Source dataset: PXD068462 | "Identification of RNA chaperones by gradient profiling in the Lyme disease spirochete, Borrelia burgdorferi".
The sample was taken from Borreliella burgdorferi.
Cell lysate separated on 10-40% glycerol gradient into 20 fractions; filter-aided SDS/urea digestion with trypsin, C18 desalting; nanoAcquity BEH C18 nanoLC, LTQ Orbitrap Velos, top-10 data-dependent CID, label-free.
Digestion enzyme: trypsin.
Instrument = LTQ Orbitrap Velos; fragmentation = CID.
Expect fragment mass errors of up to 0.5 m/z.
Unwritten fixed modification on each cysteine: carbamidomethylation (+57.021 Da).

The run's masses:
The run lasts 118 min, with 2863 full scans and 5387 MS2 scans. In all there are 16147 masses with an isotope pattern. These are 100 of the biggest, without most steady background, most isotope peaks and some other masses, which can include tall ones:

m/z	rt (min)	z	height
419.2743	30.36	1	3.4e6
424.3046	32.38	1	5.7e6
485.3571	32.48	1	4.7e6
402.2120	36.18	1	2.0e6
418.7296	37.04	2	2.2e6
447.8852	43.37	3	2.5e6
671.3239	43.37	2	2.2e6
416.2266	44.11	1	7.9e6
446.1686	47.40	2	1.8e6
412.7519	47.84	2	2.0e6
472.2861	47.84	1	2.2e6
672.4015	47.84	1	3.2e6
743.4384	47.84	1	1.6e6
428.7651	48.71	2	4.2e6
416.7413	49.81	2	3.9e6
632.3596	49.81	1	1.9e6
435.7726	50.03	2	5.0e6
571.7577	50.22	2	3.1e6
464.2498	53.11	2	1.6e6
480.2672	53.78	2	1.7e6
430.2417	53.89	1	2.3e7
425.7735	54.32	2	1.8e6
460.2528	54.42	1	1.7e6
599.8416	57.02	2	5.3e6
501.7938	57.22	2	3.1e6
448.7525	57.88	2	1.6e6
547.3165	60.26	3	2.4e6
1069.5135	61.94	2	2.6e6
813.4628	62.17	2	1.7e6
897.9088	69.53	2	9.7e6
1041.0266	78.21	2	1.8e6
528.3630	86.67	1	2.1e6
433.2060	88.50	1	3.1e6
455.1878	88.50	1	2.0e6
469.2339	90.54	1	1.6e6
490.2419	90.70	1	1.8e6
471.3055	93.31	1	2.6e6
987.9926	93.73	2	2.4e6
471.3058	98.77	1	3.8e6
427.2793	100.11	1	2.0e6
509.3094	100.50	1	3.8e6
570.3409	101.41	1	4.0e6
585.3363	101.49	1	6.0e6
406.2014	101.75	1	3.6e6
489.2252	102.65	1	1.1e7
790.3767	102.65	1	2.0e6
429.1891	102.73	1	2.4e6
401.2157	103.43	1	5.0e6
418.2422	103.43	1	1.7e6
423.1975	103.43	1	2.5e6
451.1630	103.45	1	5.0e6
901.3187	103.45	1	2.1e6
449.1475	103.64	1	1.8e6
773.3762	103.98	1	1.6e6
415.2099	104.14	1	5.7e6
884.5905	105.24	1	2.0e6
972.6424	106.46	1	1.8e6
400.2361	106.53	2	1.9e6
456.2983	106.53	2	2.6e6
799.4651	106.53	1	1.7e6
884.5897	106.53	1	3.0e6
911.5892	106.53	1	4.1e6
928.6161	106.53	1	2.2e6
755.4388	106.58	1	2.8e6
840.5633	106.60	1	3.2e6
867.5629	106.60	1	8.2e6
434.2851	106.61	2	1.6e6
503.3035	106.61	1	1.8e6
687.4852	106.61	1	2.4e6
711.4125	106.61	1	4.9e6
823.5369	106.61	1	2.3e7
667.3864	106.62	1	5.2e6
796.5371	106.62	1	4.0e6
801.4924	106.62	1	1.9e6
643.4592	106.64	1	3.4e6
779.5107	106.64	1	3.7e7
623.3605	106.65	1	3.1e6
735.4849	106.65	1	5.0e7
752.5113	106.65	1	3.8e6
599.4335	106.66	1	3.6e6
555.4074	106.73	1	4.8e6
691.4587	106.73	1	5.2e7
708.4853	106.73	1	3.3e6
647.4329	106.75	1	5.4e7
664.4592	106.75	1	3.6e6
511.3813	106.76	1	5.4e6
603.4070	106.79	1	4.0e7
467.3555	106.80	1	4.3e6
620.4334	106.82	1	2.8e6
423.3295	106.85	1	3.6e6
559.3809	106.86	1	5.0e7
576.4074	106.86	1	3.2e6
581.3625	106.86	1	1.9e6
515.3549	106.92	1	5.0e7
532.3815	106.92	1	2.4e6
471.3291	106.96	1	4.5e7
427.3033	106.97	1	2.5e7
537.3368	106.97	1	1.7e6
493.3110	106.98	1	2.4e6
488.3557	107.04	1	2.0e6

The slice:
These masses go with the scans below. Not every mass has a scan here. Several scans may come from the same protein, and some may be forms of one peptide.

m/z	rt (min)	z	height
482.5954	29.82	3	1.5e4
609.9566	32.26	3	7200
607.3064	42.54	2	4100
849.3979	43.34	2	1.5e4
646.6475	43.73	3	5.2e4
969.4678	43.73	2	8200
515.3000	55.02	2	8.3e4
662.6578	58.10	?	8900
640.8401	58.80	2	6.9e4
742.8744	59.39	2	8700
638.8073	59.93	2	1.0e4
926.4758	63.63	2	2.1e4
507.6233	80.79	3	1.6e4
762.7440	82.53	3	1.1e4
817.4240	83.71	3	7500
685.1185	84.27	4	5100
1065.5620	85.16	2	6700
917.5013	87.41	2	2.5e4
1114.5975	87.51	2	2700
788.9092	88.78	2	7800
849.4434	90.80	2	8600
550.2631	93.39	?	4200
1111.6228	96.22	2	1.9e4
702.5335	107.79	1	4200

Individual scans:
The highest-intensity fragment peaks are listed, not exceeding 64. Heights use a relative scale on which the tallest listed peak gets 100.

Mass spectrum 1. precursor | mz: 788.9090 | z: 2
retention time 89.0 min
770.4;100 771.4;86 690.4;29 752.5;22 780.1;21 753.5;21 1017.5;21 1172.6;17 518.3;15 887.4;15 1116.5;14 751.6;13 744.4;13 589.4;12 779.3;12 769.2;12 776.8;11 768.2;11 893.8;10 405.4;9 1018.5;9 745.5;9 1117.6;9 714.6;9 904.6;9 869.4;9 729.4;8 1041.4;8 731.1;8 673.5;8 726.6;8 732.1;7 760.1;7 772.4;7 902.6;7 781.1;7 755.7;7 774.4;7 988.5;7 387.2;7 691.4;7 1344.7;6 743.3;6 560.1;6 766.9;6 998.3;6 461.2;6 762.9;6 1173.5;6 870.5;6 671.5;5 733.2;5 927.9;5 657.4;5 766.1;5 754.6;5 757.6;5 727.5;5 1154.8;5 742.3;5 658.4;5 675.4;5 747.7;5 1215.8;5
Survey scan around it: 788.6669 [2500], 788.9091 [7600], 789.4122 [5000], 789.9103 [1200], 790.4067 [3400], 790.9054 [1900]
Plausible peptides:
  TMEVVDLVTAIEEK 99%
From: Large ribosomal subunit protein bL12 (rplL, O51351)
Fragment ions:
- 405.4: y3
- 518.3: y4
- 589.4: y5
- 690.4: y6
- 902.6: y8
- 1017.5: y9
- 1116.5: y10
- 1215.8: y11
- 1344.7: y12
- 461.2: b4
- 560.1: b5
- 675.4: b6
- 887.4: b8
- 988.5: b9
- 1172.6: b11
- 387.2: y3-H2O
- 657.4: b6-H2O
- 770.4: b7-H2O
- 869.4: b8-H2O
- 1041.4: b10-H2O
- 1154.8: b11-H2O
- 780.1: parent-H2O++
- 691.4: y6 13C
- 870.5: b8-H2O 13C
- 1018.5: y9 13C
- 1117.6: y10 13C
- 1173.5: b11 13C

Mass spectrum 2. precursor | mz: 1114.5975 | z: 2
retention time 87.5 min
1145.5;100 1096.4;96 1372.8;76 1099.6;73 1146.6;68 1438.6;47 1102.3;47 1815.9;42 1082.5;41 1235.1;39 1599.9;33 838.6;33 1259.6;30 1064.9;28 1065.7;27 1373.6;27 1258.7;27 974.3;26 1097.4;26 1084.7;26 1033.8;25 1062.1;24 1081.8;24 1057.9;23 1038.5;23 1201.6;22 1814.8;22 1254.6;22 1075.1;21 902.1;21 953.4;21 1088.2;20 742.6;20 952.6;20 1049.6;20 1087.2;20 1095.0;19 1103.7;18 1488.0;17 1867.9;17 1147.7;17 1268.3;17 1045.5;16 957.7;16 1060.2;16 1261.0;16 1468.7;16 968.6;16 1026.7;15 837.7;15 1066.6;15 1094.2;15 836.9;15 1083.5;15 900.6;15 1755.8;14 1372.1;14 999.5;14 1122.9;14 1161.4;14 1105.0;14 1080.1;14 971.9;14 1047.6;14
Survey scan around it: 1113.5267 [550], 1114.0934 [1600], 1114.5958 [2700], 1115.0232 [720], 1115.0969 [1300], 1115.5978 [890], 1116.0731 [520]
Plausible peptides:
  GQNISELINLGDQEEILTIK picked at isotope +1 60%
  GQNISELINLGDQ(deam)EEILTIK 15%
  GQNISELIN(deam)LGDQEEILTIK 15%
A deamidated peptide is hard to tell from a heavier isotope of the unmodified one.
From: DNA gyrase subunit A (gyrA, O51396)
Fragment ions for the leading candidate:
- 1145.5: y10
- 1258.7: y11
- 1372.8: y12
- 1814.8: y16
- 742.6: b7
- 1082.5: b10
- 1254.6: b12
- 1468.7: y13-NH3
- 838.6: b8-NH3
- 952.6: b9-NH3
- 1105.0: parent-H2O++
- 1083.5: b10 13C
- 1146.6: y10 13C
- 1373.6: y12 13C

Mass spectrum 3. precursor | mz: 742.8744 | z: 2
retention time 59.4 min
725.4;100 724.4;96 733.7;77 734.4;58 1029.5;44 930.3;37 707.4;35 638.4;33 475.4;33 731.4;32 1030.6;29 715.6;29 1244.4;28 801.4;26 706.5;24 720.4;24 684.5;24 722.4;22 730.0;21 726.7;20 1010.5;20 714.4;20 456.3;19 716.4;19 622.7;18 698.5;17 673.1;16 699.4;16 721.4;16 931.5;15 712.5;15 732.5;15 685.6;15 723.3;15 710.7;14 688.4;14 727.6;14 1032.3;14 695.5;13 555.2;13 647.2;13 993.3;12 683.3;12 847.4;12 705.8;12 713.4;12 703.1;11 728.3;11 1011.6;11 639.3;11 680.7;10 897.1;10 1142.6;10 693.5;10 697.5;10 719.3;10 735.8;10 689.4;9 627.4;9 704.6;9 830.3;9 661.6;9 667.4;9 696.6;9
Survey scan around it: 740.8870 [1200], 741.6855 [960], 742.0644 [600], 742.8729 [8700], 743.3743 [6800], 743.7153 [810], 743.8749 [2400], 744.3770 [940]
Plausible peptides:
  VNEIVEYYSVNR 99%
From: GTPase Der (der, O51461)
Fragment ions:
- 475.4: y4
- 638.4: y5
- 801.4: y6
- 930.3: y7
- 1029.5: y8
- 1142.6: y9
- 693.5: y11++
- 456.3: b4
- 555.2: b5
- 684.5: b6
- 847.4: b7
- 1010.5: b8
- 733.7: parent-H2O++
- 639.3: y5 13C
- 931.5: y7 13C
- 1011.6: b8 13C
- 1030.6: y8 13C

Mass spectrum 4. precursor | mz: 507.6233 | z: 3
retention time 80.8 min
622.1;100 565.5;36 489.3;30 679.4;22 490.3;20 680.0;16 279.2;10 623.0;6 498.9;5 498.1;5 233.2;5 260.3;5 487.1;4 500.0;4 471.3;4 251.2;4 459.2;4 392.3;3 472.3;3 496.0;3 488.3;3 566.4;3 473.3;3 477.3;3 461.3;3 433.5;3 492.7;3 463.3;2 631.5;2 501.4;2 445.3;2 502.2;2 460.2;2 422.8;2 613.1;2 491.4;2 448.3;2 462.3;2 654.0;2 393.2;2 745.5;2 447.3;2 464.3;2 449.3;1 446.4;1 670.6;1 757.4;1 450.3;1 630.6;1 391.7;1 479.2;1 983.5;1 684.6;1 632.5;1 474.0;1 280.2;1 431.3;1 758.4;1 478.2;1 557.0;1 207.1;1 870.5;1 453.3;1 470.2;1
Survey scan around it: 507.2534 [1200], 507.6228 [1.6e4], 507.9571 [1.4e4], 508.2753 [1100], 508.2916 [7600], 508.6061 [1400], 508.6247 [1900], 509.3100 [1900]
Plausible peptides:
  YDLIATVDKLELK 99%
From: Outer surface protein A (ospA, P0CL66)
Fragment ions:
- 260.3: y2
- 565.5: y10++
- 622.1: y11++
- 279.2: b2
- 392.3: b3
- 631.5: b11++
- 251.2: a2
- 477.3: a4

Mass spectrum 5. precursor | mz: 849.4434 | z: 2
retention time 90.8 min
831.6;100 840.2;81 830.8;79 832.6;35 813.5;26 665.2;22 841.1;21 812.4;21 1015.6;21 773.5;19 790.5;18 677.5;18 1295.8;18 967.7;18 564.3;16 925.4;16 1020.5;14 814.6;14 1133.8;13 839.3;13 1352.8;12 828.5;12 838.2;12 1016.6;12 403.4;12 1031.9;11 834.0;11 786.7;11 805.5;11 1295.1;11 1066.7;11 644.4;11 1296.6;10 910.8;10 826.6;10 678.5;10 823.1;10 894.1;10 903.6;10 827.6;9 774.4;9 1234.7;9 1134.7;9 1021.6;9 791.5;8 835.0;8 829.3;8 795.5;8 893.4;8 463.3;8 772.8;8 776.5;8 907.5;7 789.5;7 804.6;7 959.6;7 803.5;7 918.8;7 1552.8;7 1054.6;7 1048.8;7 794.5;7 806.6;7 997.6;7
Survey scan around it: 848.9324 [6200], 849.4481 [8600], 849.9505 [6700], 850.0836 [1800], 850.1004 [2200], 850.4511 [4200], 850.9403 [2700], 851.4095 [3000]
Plausible peptides:
  DLTDDAYLLLTTASGK picked at isotope +1 90%
From: DNA gyrase subunit A (gyrA, O51396)
Fragment ions:
- 463.3: y5
- 564.3: y6
- 677.5: y7
- 790.5: y8
- 903.6: y9
- 1066.7: y10
- 794.5: b7
- 907.5: b8
- 1020.5: b9
- 1234.7: b11
- 773.5: y8-NH3
- 776.5: b7-H2O
- 840.2: parent-H2O++
- 678.5: y7 13C
- 774.4: y8-NH3 13C
- 791.5: y8 13C
- 1021.6: b9 13C

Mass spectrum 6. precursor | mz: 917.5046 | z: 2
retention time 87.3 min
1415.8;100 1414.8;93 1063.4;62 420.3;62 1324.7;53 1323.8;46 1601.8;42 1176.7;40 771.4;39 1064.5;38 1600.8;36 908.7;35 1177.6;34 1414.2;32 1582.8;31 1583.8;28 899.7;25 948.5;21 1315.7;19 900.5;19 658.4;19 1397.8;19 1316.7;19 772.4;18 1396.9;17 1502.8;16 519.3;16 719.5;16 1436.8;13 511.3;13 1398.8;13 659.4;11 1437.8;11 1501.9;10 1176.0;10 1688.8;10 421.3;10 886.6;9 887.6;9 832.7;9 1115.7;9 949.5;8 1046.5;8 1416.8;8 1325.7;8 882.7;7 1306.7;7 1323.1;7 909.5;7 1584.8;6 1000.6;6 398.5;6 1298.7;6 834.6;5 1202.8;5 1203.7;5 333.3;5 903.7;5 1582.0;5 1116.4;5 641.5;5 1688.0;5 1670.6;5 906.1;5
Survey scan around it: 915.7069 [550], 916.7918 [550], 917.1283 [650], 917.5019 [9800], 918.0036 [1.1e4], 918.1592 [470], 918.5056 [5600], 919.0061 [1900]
Plausible peptides:
  GIQVLFLDNDSLVSVSK 99%
From: DNA gyrase subunit A (gyrA, O51396)
Fragment ions:
- 333.3: y3
- 420.3: y4
- 519.3: y5
- 719.5: y7
- 834.6: y8
- 948.5: y9
- 1063.4: y10
- 1176.7: y11
- 1323.8: y12
- 1436.8: y13
- 832.7: y15++
- 398.5: b4
- 511.3: b5
- 658.4: b6
- 771.4: b7
- 886.6: b8
- 1000.6: b9
- 1115.7: b10
- 1202.8: b11
- 1315.7: b12
- 1414.8: b13
- 1501.9: b14
- 1600.8: b15
- 1688.0: b16
- 1046.5: y10-NH3
- 1306.7: y12-NH3
- 641.5: b6-NH3
- 1298.7: b12-NH3
- 1396.9: b13-H2O
- 1397.8: b13-NH3
- 1582.8: b15-H2O
- 908.7: parent-H2O++
- 421.3: y4 13C
- 772.4: b7 13C
- 949.5: y9 13C
- 1064.5: y10 13C
- 1177.6: y11 13C
- 1316.7: b12 13C
- 1398.8: b13-NH3 13C
- 1415.8: b13 13C
- 1437.8: y13 13C
- 1583.8: b15-H2O 13C
- 1601.8: b15 13C

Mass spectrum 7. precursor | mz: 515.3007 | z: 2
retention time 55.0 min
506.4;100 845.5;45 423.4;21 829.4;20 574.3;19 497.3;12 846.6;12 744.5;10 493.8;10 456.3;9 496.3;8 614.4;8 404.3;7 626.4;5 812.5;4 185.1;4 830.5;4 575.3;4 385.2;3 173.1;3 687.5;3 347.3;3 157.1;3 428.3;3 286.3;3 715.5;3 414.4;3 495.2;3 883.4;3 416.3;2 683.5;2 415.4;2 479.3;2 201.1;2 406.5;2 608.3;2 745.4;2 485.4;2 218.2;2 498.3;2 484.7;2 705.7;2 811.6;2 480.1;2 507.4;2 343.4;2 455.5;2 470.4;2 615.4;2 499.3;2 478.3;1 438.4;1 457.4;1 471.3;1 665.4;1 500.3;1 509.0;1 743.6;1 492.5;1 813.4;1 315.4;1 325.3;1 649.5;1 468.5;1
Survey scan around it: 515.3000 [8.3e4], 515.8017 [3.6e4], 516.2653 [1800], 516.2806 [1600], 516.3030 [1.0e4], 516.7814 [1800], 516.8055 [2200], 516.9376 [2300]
Plausible peptides:
  AITGLGLGEAK 99%
From: Large ribosomal subunit protein bL12 (rplL, O51351)
Fragment ions:
- 347.3: y3
- 404.3: y4
- 574.3: y6
- 687.5: y7
- 744.5: y8
- 845.5: y9
- 423.4: y9++
- 185.1: b2
- 286.3: b3
- 456.3: b5
- 626.4: b7
- 683.5: b8
- 812.5: b9
- 201.1: y2-NH3
- 496.3: b6-NH3
- 157.1: a2
- 428.3: a5
- 485.4: a6
- 506.4: parent-H2O++
- 457.4: b5 13C
- 575.3: y6 13C
- 745.4: y8 13C
- 813.4: b9 13C
- 846.6: y9 13C

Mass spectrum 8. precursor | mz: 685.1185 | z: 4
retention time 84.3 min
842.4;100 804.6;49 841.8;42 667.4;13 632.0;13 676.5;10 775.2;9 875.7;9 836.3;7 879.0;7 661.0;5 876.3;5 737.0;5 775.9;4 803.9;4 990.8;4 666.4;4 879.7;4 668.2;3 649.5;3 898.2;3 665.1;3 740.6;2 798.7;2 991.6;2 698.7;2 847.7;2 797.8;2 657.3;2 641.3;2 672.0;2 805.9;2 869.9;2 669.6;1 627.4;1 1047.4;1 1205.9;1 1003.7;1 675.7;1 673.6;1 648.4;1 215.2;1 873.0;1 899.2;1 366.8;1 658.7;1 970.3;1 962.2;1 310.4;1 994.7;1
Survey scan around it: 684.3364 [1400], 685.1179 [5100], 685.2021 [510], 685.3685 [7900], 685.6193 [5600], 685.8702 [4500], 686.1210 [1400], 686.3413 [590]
Plausible peptides:
  LTISDDLGQTTLEVFKEDGKTLVSK 99%
From: Outer surface protein A (ospA, P0CL66)
Fragment ions:
- 740.6: y13++
- 898.2: y16++
- 990.8: y18++
- 698.7: y19+++
- 737.0: y20+++
- 775.2: y21+++
- 804.6: y22+++
- 841.8: y23+++
- 875.7: y24+++
- 667.4: y12-NH3++ or y12-H2O++

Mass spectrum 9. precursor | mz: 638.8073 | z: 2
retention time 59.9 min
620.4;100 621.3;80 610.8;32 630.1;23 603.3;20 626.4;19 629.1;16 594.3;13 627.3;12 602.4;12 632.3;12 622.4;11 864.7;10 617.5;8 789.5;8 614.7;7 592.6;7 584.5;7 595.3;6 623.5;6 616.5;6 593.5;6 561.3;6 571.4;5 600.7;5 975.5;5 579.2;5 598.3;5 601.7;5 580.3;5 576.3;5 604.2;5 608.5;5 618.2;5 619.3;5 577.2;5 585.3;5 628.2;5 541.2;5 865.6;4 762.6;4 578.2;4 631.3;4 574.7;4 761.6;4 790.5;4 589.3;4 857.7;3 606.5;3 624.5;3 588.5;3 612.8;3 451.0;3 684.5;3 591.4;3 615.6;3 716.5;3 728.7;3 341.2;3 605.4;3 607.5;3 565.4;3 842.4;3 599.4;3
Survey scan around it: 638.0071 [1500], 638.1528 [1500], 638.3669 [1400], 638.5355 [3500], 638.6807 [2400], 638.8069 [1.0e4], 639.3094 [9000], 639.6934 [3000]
Plausible peptides: none found

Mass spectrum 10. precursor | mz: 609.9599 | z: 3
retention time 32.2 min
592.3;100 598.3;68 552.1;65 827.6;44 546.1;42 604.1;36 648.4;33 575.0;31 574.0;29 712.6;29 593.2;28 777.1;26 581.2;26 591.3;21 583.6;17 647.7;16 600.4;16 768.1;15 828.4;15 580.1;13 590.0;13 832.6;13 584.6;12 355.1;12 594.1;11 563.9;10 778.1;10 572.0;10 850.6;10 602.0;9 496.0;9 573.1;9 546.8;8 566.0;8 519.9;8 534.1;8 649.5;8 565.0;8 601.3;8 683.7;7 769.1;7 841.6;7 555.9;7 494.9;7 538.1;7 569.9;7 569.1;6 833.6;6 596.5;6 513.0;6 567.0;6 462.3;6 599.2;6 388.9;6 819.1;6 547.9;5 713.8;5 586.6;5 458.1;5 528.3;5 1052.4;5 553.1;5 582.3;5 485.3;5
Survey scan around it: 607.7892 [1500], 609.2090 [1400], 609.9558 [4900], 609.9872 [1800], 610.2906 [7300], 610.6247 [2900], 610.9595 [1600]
Plausible peptides:
  SSTEEKFNEKGEVSEK 99%
From: Outer surface protein A (ospA, P0CL66)
Fragment ions:
- 591.3: y5
- 648.4: y6
- 583.6: y10++
- 647.7: y11++
- 712.6: y12++
- 827.6: y14++
- 552.1: y14+++
- 581.2: y15+++
- 534.1: b5
- 1052.4: b9
- 683.7: b12++
- 841.6: b15++
- 832.6: b15-H2O++
- 575.0: y10-H2O++ or y15-H2O+++
- 768.1: b14-H2O++ or y13-H2O++
- 777.1: y13++ or b14++
- 604.1: parent-H2O+++
- 649.5: y6 13C

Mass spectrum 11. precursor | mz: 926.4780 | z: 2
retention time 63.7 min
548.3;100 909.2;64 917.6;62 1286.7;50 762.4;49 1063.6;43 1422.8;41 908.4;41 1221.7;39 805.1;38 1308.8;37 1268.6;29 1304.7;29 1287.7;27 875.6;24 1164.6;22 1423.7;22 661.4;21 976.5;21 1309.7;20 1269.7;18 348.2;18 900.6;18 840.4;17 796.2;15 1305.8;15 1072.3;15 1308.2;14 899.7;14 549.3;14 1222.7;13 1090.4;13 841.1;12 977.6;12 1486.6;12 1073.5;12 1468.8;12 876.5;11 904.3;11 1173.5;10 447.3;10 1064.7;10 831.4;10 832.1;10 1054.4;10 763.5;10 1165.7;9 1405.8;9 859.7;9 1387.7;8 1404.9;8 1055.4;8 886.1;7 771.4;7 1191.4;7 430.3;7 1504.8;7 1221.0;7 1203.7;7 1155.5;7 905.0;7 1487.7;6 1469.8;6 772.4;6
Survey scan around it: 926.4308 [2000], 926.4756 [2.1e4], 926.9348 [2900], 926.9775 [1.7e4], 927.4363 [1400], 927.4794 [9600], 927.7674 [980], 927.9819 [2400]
Plausible peptides:
  TAAWNSGTSTLTITVNSK 99%
From: Outer surface protein A (ospA, P0CL66)
Fragment ions:
- 348.2: y3
- 447.3: y4
- 548.3: y5
- 661.4: y6
- 762.4: y7
- 875.6: y8
- 976.5: y9
- 1063.6: y10
- 1164.6: y11
- 1221.7: y12
- 1308.8: y13
- 1422.8: y14
- 805.1: y15++
- 840.4: y16++
- 1090.4: b11
- 1304.7: b13
- 1405.8: b14
- 1504.8: b15
- 1203.7: y12-H2O
- 1404.9: y14-H2O
- 771.4: b8-H2O
- 1173.5: b12-H2O
- 1286.7: b13-H2O
- 1387.7: b14-H2O
- 917.6: parent-H2O++
- 549.3: y5 13C
- 763.5: y7 13C
- 876.5: y8 13C
- 977.6: y9 13C
- 1064.7: y10 13C
- 1165.7: y11 13C
- 1222.7: y12 13C
- 1305.8: b13 13C
- 1309.7: y13 13C
- 1423.7: y14 13C

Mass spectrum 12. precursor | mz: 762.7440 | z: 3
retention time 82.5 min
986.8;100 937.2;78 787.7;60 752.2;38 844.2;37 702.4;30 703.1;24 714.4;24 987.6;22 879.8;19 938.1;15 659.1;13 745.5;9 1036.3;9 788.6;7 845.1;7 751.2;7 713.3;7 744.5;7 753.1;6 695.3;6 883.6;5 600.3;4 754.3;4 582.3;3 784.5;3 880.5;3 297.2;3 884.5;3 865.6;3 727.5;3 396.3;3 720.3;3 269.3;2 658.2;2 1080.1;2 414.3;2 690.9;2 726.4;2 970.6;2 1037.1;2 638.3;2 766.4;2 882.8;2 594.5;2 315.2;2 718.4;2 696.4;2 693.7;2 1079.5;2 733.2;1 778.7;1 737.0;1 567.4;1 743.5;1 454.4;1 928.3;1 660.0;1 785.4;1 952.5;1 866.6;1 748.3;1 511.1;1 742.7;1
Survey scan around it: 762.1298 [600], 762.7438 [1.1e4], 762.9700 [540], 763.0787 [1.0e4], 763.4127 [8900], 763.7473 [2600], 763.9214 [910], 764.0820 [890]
Plausible peptides:
  AGSVVDAIAVSEDDEILLVSKR 99%
From: DNA gyrase subunit A (gyrA, O51396)
Fragment ions:
- 659.1: y11++
- 702.4: y12++
- 752.2: y13++
- 787.7: y14++
- 844.2: y15++
- 879.8: y16++
- 937.2: y17++
- 986.8: y18++
- 1036.3: y19++
- 414.3: b5
- 600.3: b7
- 713.3: b8
- 784.5: b9
- 883.6: b10
- 970.6: b11
- 297.2: b4-H2O
- 396.3: b5-H2O
- 582.3: b7-H2O
- 695.3: b8-H2O
- 865.6: b10-H2O
- 714.4: y20-H2O+++ or y20-NH3+++
- 696.4: b8-H2O 13C
- 785.4: b9 13C
- 866.6: b10-H2O 13C
- 884.5: b10 13C

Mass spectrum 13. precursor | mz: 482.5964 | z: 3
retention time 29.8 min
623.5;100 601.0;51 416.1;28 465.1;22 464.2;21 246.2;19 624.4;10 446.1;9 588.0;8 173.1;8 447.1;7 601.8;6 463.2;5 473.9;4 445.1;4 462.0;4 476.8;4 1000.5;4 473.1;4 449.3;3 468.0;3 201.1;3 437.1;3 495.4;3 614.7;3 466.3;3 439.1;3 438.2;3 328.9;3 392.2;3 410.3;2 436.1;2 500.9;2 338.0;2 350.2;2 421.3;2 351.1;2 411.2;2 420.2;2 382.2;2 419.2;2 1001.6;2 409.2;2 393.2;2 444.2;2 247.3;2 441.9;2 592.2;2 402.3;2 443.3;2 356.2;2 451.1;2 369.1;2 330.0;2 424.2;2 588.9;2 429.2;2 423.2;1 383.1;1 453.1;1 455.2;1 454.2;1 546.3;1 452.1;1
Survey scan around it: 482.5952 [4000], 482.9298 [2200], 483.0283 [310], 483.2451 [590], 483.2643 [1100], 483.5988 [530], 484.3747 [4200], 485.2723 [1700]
Plausible peptides:
  TVAGKVSEQGKDAR 99%
From: DNA gyrase subunit A (gyrA, O51396)
Fragment ions:
- 246.2: y2
- 446.1: y8++
- 495.4: y9++
- 588.0: y11++
- 623.5: y12++
- 416.1: y12+++
- 201.1: b2
- 601.0: b12++
- 173.1: a2
- 476.8: parent-H2O+++

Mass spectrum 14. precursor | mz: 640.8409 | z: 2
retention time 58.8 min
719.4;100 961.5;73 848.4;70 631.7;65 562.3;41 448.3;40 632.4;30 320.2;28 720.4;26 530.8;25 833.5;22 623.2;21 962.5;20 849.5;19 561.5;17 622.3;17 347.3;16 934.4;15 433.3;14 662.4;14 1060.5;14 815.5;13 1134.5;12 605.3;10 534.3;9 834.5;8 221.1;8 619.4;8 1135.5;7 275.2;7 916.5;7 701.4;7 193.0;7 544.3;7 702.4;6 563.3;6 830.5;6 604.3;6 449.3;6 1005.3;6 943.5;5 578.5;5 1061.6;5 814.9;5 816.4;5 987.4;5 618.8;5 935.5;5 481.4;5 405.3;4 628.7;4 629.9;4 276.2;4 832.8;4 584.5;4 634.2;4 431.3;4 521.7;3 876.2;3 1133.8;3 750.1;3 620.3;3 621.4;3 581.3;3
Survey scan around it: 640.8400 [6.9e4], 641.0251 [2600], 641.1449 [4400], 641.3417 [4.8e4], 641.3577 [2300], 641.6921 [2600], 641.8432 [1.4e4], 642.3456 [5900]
Plausible peptides:
  GYVLEGTLTAEK 99%
From: Outer surface protein A (ospA, P0CL66)
Fragment ions:
- 347.3: y3
- 448.3: y4
- 561.5: y5
- 662.4: y6
- 719.4: y7
- 848.4: y8
- 961.5: y9
- 481.4: y9++
- 1060.5: y10
- 530.8: y10++
- 221.1: b2
- 320.2: b3
- 433.3: b4
- 562.3: b5
- 619.4: b6
- 720.4: b7
- 833.5: b8
- 934.4: b9
- 1134.5: b11
- 431.3: y4-NH3
- 701.4: y7-H2O
- 830.5: y8-H2O
- 943.5: y9-H2O
- 815.5: b8-H2O
- 916.5: b9-H2O
- 193.0: a2
- 405.3: a4
- 534.3: a5
- 631.7: parent-H2O++
- 449.3: y4 13C
- 563.3: b5 13C
- 620.3: b6 13C
- 816.4: b8-H2O 13C
- 834.5: b8 13C
- 849.5: y8 13C
- 935.5: b9 13C
- 962.5: y9 13C
- 1061.6: y10 13C
- 1135.5: b11 13C

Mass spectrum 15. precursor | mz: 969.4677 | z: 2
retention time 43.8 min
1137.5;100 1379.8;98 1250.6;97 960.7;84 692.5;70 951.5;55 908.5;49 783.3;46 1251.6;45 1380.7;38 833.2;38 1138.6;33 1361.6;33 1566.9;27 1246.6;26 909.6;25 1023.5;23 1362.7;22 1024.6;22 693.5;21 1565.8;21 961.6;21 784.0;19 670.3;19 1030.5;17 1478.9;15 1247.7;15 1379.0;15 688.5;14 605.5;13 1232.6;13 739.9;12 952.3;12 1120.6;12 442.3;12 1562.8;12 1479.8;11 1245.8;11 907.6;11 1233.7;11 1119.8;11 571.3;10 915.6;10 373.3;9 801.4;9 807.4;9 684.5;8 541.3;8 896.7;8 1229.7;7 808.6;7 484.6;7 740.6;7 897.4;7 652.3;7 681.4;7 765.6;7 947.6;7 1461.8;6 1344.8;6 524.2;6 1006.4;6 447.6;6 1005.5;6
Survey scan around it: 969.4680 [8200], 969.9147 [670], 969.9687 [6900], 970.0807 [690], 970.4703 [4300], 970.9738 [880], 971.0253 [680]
Plausible peptides:
  SGEVSVELNDTDSSAATKK 99%
From: Outer surface protein A (ospA, P0CL66)
Fragment ions:
- 605.5: y6
- 692.5: y7
- 807.4: y8
- 908.5: y9
- 1023.5: y10
- 1137.5: y11
- 1250.6: y12
- 1379.8: y13
- 1478.9: y14
- 739.9: y14++
- 1565.8: y15
- 833.2: y16++
- 373.3: b4
- 688.5: b7
- 801.4: b8
- 915.6: b9
- 1030.5: b10
- 1246.6: b12
- 1562.8: b16
- 1005.5: y10-H2O
- 1006.4: y10-NH3
- 1120.6: y11-NH3
- 1232.6: y12-H2O
- 681.4: y13-H2O++
- 1461.8: y14-NH3
- 442.3: b5-H2O
- 541.3: b6-H2O
- 670.3: b7-H2O
- 1229.7: b12-NH3
- 783.3: y15++ or b8-H2O
- 960.7: parent-H2O++
- 693.5: y7 13C
- 909.6: y9 13C
- 1138.6: y11 13C
- 1247.7: b12 13C
- 1251.6: y12 13C
- 1380.7: y13 13C
- 1479.8: y14 13C

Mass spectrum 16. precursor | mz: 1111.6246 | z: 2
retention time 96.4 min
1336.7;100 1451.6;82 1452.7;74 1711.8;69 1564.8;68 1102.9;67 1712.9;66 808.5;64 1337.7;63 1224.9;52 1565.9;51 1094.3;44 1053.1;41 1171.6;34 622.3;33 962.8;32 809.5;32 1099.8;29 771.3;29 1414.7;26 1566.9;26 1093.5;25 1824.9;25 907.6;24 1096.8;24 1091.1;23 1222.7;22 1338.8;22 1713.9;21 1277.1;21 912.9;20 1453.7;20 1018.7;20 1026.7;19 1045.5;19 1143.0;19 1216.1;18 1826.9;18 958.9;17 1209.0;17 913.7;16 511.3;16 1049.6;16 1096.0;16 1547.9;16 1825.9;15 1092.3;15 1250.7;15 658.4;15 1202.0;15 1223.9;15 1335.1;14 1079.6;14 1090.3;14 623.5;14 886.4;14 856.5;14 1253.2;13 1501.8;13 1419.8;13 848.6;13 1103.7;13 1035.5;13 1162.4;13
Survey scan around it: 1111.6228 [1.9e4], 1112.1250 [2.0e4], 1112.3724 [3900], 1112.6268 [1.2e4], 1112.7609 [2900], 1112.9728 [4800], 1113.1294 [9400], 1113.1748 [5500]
Relative to scan 6, the neutral mass is about 388.24 Da heavier. Recurring here: scan 6's b5, b6, b7, b8, b13 and b14. Moved by the same mass: that scan's y4 to 808.5 (y7 here), y5 to 907.6 (y8 here), y8 to 1222.7 (y11 here), y9 to 1336.7 (y12 here), y10 to 1451.6 (y13 here).
Plausible peptides:
  GIQVLFLDNDSLVSVSKFIK 99%
From: DNA gyrase subunit A (gyrA, O51396)
Fragment ions:
- 622.3: y5
- 808.5: y7
- 907.6: y8
- 1222.7: y11
- 1336.7: y12
- 1451.6: y13
- 1564.8: y14
- 1711.8: y15
- 856.5: y15++
- 1824.9: y16
- 912.9: y16++
- 962.8: y17++
- 1026.7: y18++
- 511.3: b5
- 658.4: b6
- 771.3: b7
- 886.4: b8
- 1414.7: b13
- 1501.8: b14
- 1102.9: parent-H2O++
- 623.5: y5 13C
- 809.5: y7 13C
- 1223.9: y11 13C
- 1337.7: y12 13C
- 1452.7: y13 13C
- 1565.9: y14 13C
- 1712.9: y15 13C
- 1825.9: y16 13C

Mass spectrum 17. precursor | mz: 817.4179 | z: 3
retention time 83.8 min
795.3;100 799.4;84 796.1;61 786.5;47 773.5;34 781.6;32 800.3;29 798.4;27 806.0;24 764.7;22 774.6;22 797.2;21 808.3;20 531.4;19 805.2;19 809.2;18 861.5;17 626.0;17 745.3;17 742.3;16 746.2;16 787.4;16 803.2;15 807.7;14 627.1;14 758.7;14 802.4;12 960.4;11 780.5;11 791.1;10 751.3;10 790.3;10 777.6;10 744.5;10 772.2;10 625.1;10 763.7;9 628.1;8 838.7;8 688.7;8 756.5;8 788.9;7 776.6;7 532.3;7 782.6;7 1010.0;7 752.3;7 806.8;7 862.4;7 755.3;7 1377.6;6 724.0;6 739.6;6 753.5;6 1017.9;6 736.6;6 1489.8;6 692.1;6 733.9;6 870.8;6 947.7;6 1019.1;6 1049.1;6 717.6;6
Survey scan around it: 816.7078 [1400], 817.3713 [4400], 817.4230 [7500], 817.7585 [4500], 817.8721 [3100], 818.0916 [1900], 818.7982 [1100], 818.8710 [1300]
Plausible peptides:
  STLINYLSGNEIAIVSDQPGTTR picked at isotope +1 50%
  STLINYLSGN(deam)EIAIVSDQPGTTR 35%
A deamidated peptide is hard to tell from a heavier isotope of the unmodified one.
From: GTPase Der (der, O51461)
Fragment ions for the leading candidate:
- 531.4: y5
- 861.5: y8
- 751.3: y14++
- 1489.8: b14
- 745.3: b14++
- 795.3: b15++
- 838.7: b16++
- 756.5: y7-H2O
- 736.6: b14-H2O++
- 960.4: y9 or b18++
- 532.3: y5 13C
- 862.4: y8 13C

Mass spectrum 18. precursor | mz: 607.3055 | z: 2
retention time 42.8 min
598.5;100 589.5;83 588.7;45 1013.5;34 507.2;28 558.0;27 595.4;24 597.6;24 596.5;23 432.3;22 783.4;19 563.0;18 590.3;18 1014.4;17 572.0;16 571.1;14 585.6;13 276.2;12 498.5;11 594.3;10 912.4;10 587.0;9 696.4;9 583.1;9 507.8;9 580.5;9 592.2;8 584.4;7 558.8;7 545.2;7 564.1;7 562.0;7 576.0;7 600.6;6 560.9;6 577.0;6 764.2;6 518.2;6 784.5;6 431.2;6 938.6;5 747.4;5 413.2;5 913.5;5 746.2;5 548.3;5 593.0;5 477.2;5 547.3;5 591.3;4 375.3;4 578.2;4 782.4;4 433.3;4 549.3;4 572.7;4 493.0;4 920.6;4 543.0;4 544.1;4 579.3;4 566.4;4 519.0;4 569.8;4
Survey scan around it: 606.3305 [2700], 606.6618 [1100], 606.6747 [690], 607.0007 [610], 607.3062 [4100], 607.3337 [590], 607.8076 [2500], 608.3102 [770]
Plausible peptides:
  SITESTYGVTR 99%
From: GTPase Der (der, O51461)
Fragment ions:
- 276.2: y2
- 375.3: y3
- 432.3: y4
- 595.4: y5
- 696.4: y6
- 783.4: y7
- 912.4: y8
- 1013.5: y9
- 431.2: b4
- 518.2: b5
- 782.4: b7
- 938.6: b9
- 498.5: y9-H2O++
- 413.2: b4-H2O
- 598.5: parent-H2O++
- 433.3: y4 13C
- 784.5: y7 13C
- 913.5: y8 13C
- 1014.4: y9 13C

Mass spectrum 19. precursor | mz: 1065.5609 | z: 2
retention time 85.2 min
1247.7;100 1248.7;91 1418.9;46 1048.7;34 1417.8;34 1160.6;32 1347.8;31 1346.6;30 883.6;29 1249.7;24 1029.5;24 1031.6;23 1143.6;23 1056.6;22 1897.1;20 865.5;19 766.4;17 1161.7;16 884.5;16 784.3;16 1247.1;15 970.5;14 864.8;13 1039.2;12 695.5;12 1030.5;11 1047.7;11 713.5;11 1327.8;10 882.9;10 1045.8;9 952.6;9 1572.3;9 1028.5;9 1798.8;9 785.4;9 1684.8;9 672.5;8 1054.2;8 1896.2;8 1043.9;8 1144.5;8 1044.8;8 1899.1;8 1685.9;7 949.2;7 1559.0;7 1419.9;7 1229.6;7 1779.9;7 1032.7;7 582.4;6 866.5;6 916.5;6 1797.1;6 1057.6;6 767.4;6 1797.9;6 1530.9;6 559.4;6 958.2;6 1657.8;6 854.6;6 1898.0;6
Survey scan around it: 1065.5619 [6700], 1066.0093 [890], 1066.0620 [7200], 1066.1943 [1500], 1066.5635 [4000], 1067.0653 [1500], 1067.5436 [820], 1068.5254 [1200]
Relative to scan 12, the neutral mass is about 156.10 Da lighter. Recurring here: that scan's b8, b9, b10 and b11. Moved by the same mass, divided by the ion's charge: that scan's y19++ to 958.2 (y18++ here).
Plausible peptides:
  AGSVVDAIAVSEDDEILLVSK 99%
From: DNA gyrase subunit A (gyrA, O51396)
Fragment ions:
- 559.4: y5
- 672.5: y6
- 916.5: y8
- 1031.6: y9
- 1160.6: y10
- 1247.7: y11
- 1346.6: y12
- 1417.8: y13
- 1530.9: y14
- 958.2: y18++
- 713.5: b8
- 784.3: b9
- 883.6: b10
- 970.5: b11
- 1684.8: b17
- 1897.1: b19
- 1143.6: y10-NH3
- 1229.6: y11-H2O
- 582.4: b7-H2O
- 695.5: b8-H2O
- 766.4: b9-H2O
- 865.5: b10-H2O
- 952.6: b11-H2O
- 1779.9: b18-H2O
- 1056.6: parent-H2O++
- 767.4: b9-H2O 13C
- 785.4: b9 13C
- 866.5: b10-H2O 13C
- 884.5: b10 13C
- 1032.7: y9 13C
- 1144.5: y10-NH3 13C
- 1161.7: y10 13C
- 1248.7: y11 13C
- 1685.9: b17 13C

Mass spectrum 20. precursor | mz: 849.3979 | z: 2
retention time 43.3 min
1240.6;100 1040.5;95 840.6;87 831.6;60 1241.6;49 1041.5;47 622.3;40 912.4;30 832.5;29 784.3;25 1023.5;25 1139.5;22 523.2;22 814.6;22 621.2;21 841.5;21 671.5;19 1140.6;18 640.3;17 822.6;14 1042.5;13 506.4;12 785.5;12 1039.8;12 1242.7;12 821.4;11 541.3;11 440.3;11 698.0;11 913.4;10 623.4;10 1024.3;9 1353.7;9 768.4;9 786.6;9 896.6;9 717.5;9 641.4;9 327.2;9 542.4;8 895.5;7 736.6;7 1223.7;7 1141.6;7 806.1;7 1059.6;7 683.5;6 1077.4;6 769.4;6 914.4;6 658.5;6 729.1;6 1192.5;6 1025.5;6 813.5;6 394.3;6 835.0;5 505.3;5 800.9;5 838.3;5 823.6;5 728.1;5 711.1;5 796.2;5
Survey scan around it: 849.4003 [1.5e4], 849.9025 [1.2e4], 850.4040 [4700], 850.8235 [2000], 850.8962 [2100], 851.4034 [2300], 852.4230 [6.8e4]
Plausible peptides:
  ENTITVQQYDSNGTK 99%
From: Outer surface protein A (ospA, P0CL66)
Fragment ions:
- 506.4: y5
- 621.2: y6
- 784.3: y7
- 912.4: y8
- 1040.5: y9
- 1139.5: y10
- 1240.6: y11
- 1353.7: y12
- 728.1: y13++
- 658.5: b6
- 1077.4: b9
- 1192.5: b10
- 1023.5: y9-NH3
- 327.2: b3-H2O
- 440.3: b4-H2O
- 541.3: b5-H2O
- 640.3: b6-H2O
- 768.4: b7-H2O
- 1059.6: b9-H2O
- 840.6: parent-H2O++
- 641.4: b6-H2O 13C
- 785.5: y7 13C
- 913.4: y8 13C
- 1024.3: y9-NH3 13C
- 1041.5: y9 13C
- 1140.6: y10 13C
- 1241.6: y11 13C

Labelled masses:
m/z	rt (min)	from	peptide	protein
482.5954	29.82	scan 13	TVAGKVSEQGKDAR	gyrA
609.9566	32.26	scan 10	SSTEEKFNEKGEVSEK	ospA
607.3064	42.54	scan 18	SITESTYGVTR	der
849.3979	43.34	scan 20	ENTITVQQYDSNGTK	ospA
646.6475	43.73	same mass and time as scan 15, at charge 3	SGEVSVELNDTDSSAATKK	ospA
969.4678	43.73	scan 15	SGEVSVELNDTDSSAATKK	ospA
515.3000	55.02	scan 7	AITGLGLGEAK	rplL
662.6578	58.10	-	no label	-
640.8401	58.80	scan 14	GYVLEGTLTAEK	ospA
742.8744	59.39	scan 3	VNEIVEYYSVNR	der
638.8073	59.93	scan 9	no label	-
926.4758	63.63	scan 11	TAAWNSGTSTLTITVNSK	ospA
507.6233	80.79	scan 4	YDLIATVDKLELK	ospA
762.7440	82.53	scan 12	AGSVVDAIAVSEDDEILLVSKR	gyrA
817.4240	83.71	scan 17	STLINYLSGNEIAIVSDQPGTTR picked at isotope +1 (uncertain)	der
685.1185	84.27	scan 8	LTISDDLGQTTLEVFKEDGKTLVSK	ospA
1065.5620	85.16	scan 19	AGSVVDAIAVSEDDEILLVSK	gyrA
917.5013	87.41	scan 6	GIQVLFLDNDSLVSVSK	gyrA
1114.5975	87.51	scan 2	GQNISELINLGDQEEILTIK picked at isotope +1 (uncertain)	gyrA
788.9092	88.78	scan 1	TMEVVDLVTAIEEK	rplL
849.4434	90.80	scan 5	DLTDDAYLLLTTASGK picked at isotope +1	gyrA
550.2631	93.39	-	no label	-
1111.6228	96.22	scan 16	GIQVLFLDNDSLVSVSKFIK	gyrA
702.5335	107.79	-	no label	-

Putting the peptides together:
- Scans 1 and 7: 2 peptides of Large ribosomal subunit protein bL12 (rplL, O51351). These scans cover residues 17-30 and 78-88 of its 124 residues.
- Scans 2, 5, 6, 12, 13, 16 and 19: 7 peptides of DNA gyrase subunit A (gyrA, O51396). These scans cover residues 585-604, 608-623, 750-771 and 777-810 of its 810 residues.
- Scans 3, 17 and 18: 3 peptides of GTPase Der (der, O51461). These scans cover residues 30-40, 187-209 and 237-248 of its 433 residues.
- Scans 4, 8, 10, 11, 14, 15 and 20: 7 peptides of Outer surface protein A (ospA, P0CL66). These scans cover residues 52-64, 88-112, 120-135, 164-175, 194-230 and 240-254 of its 273 residues.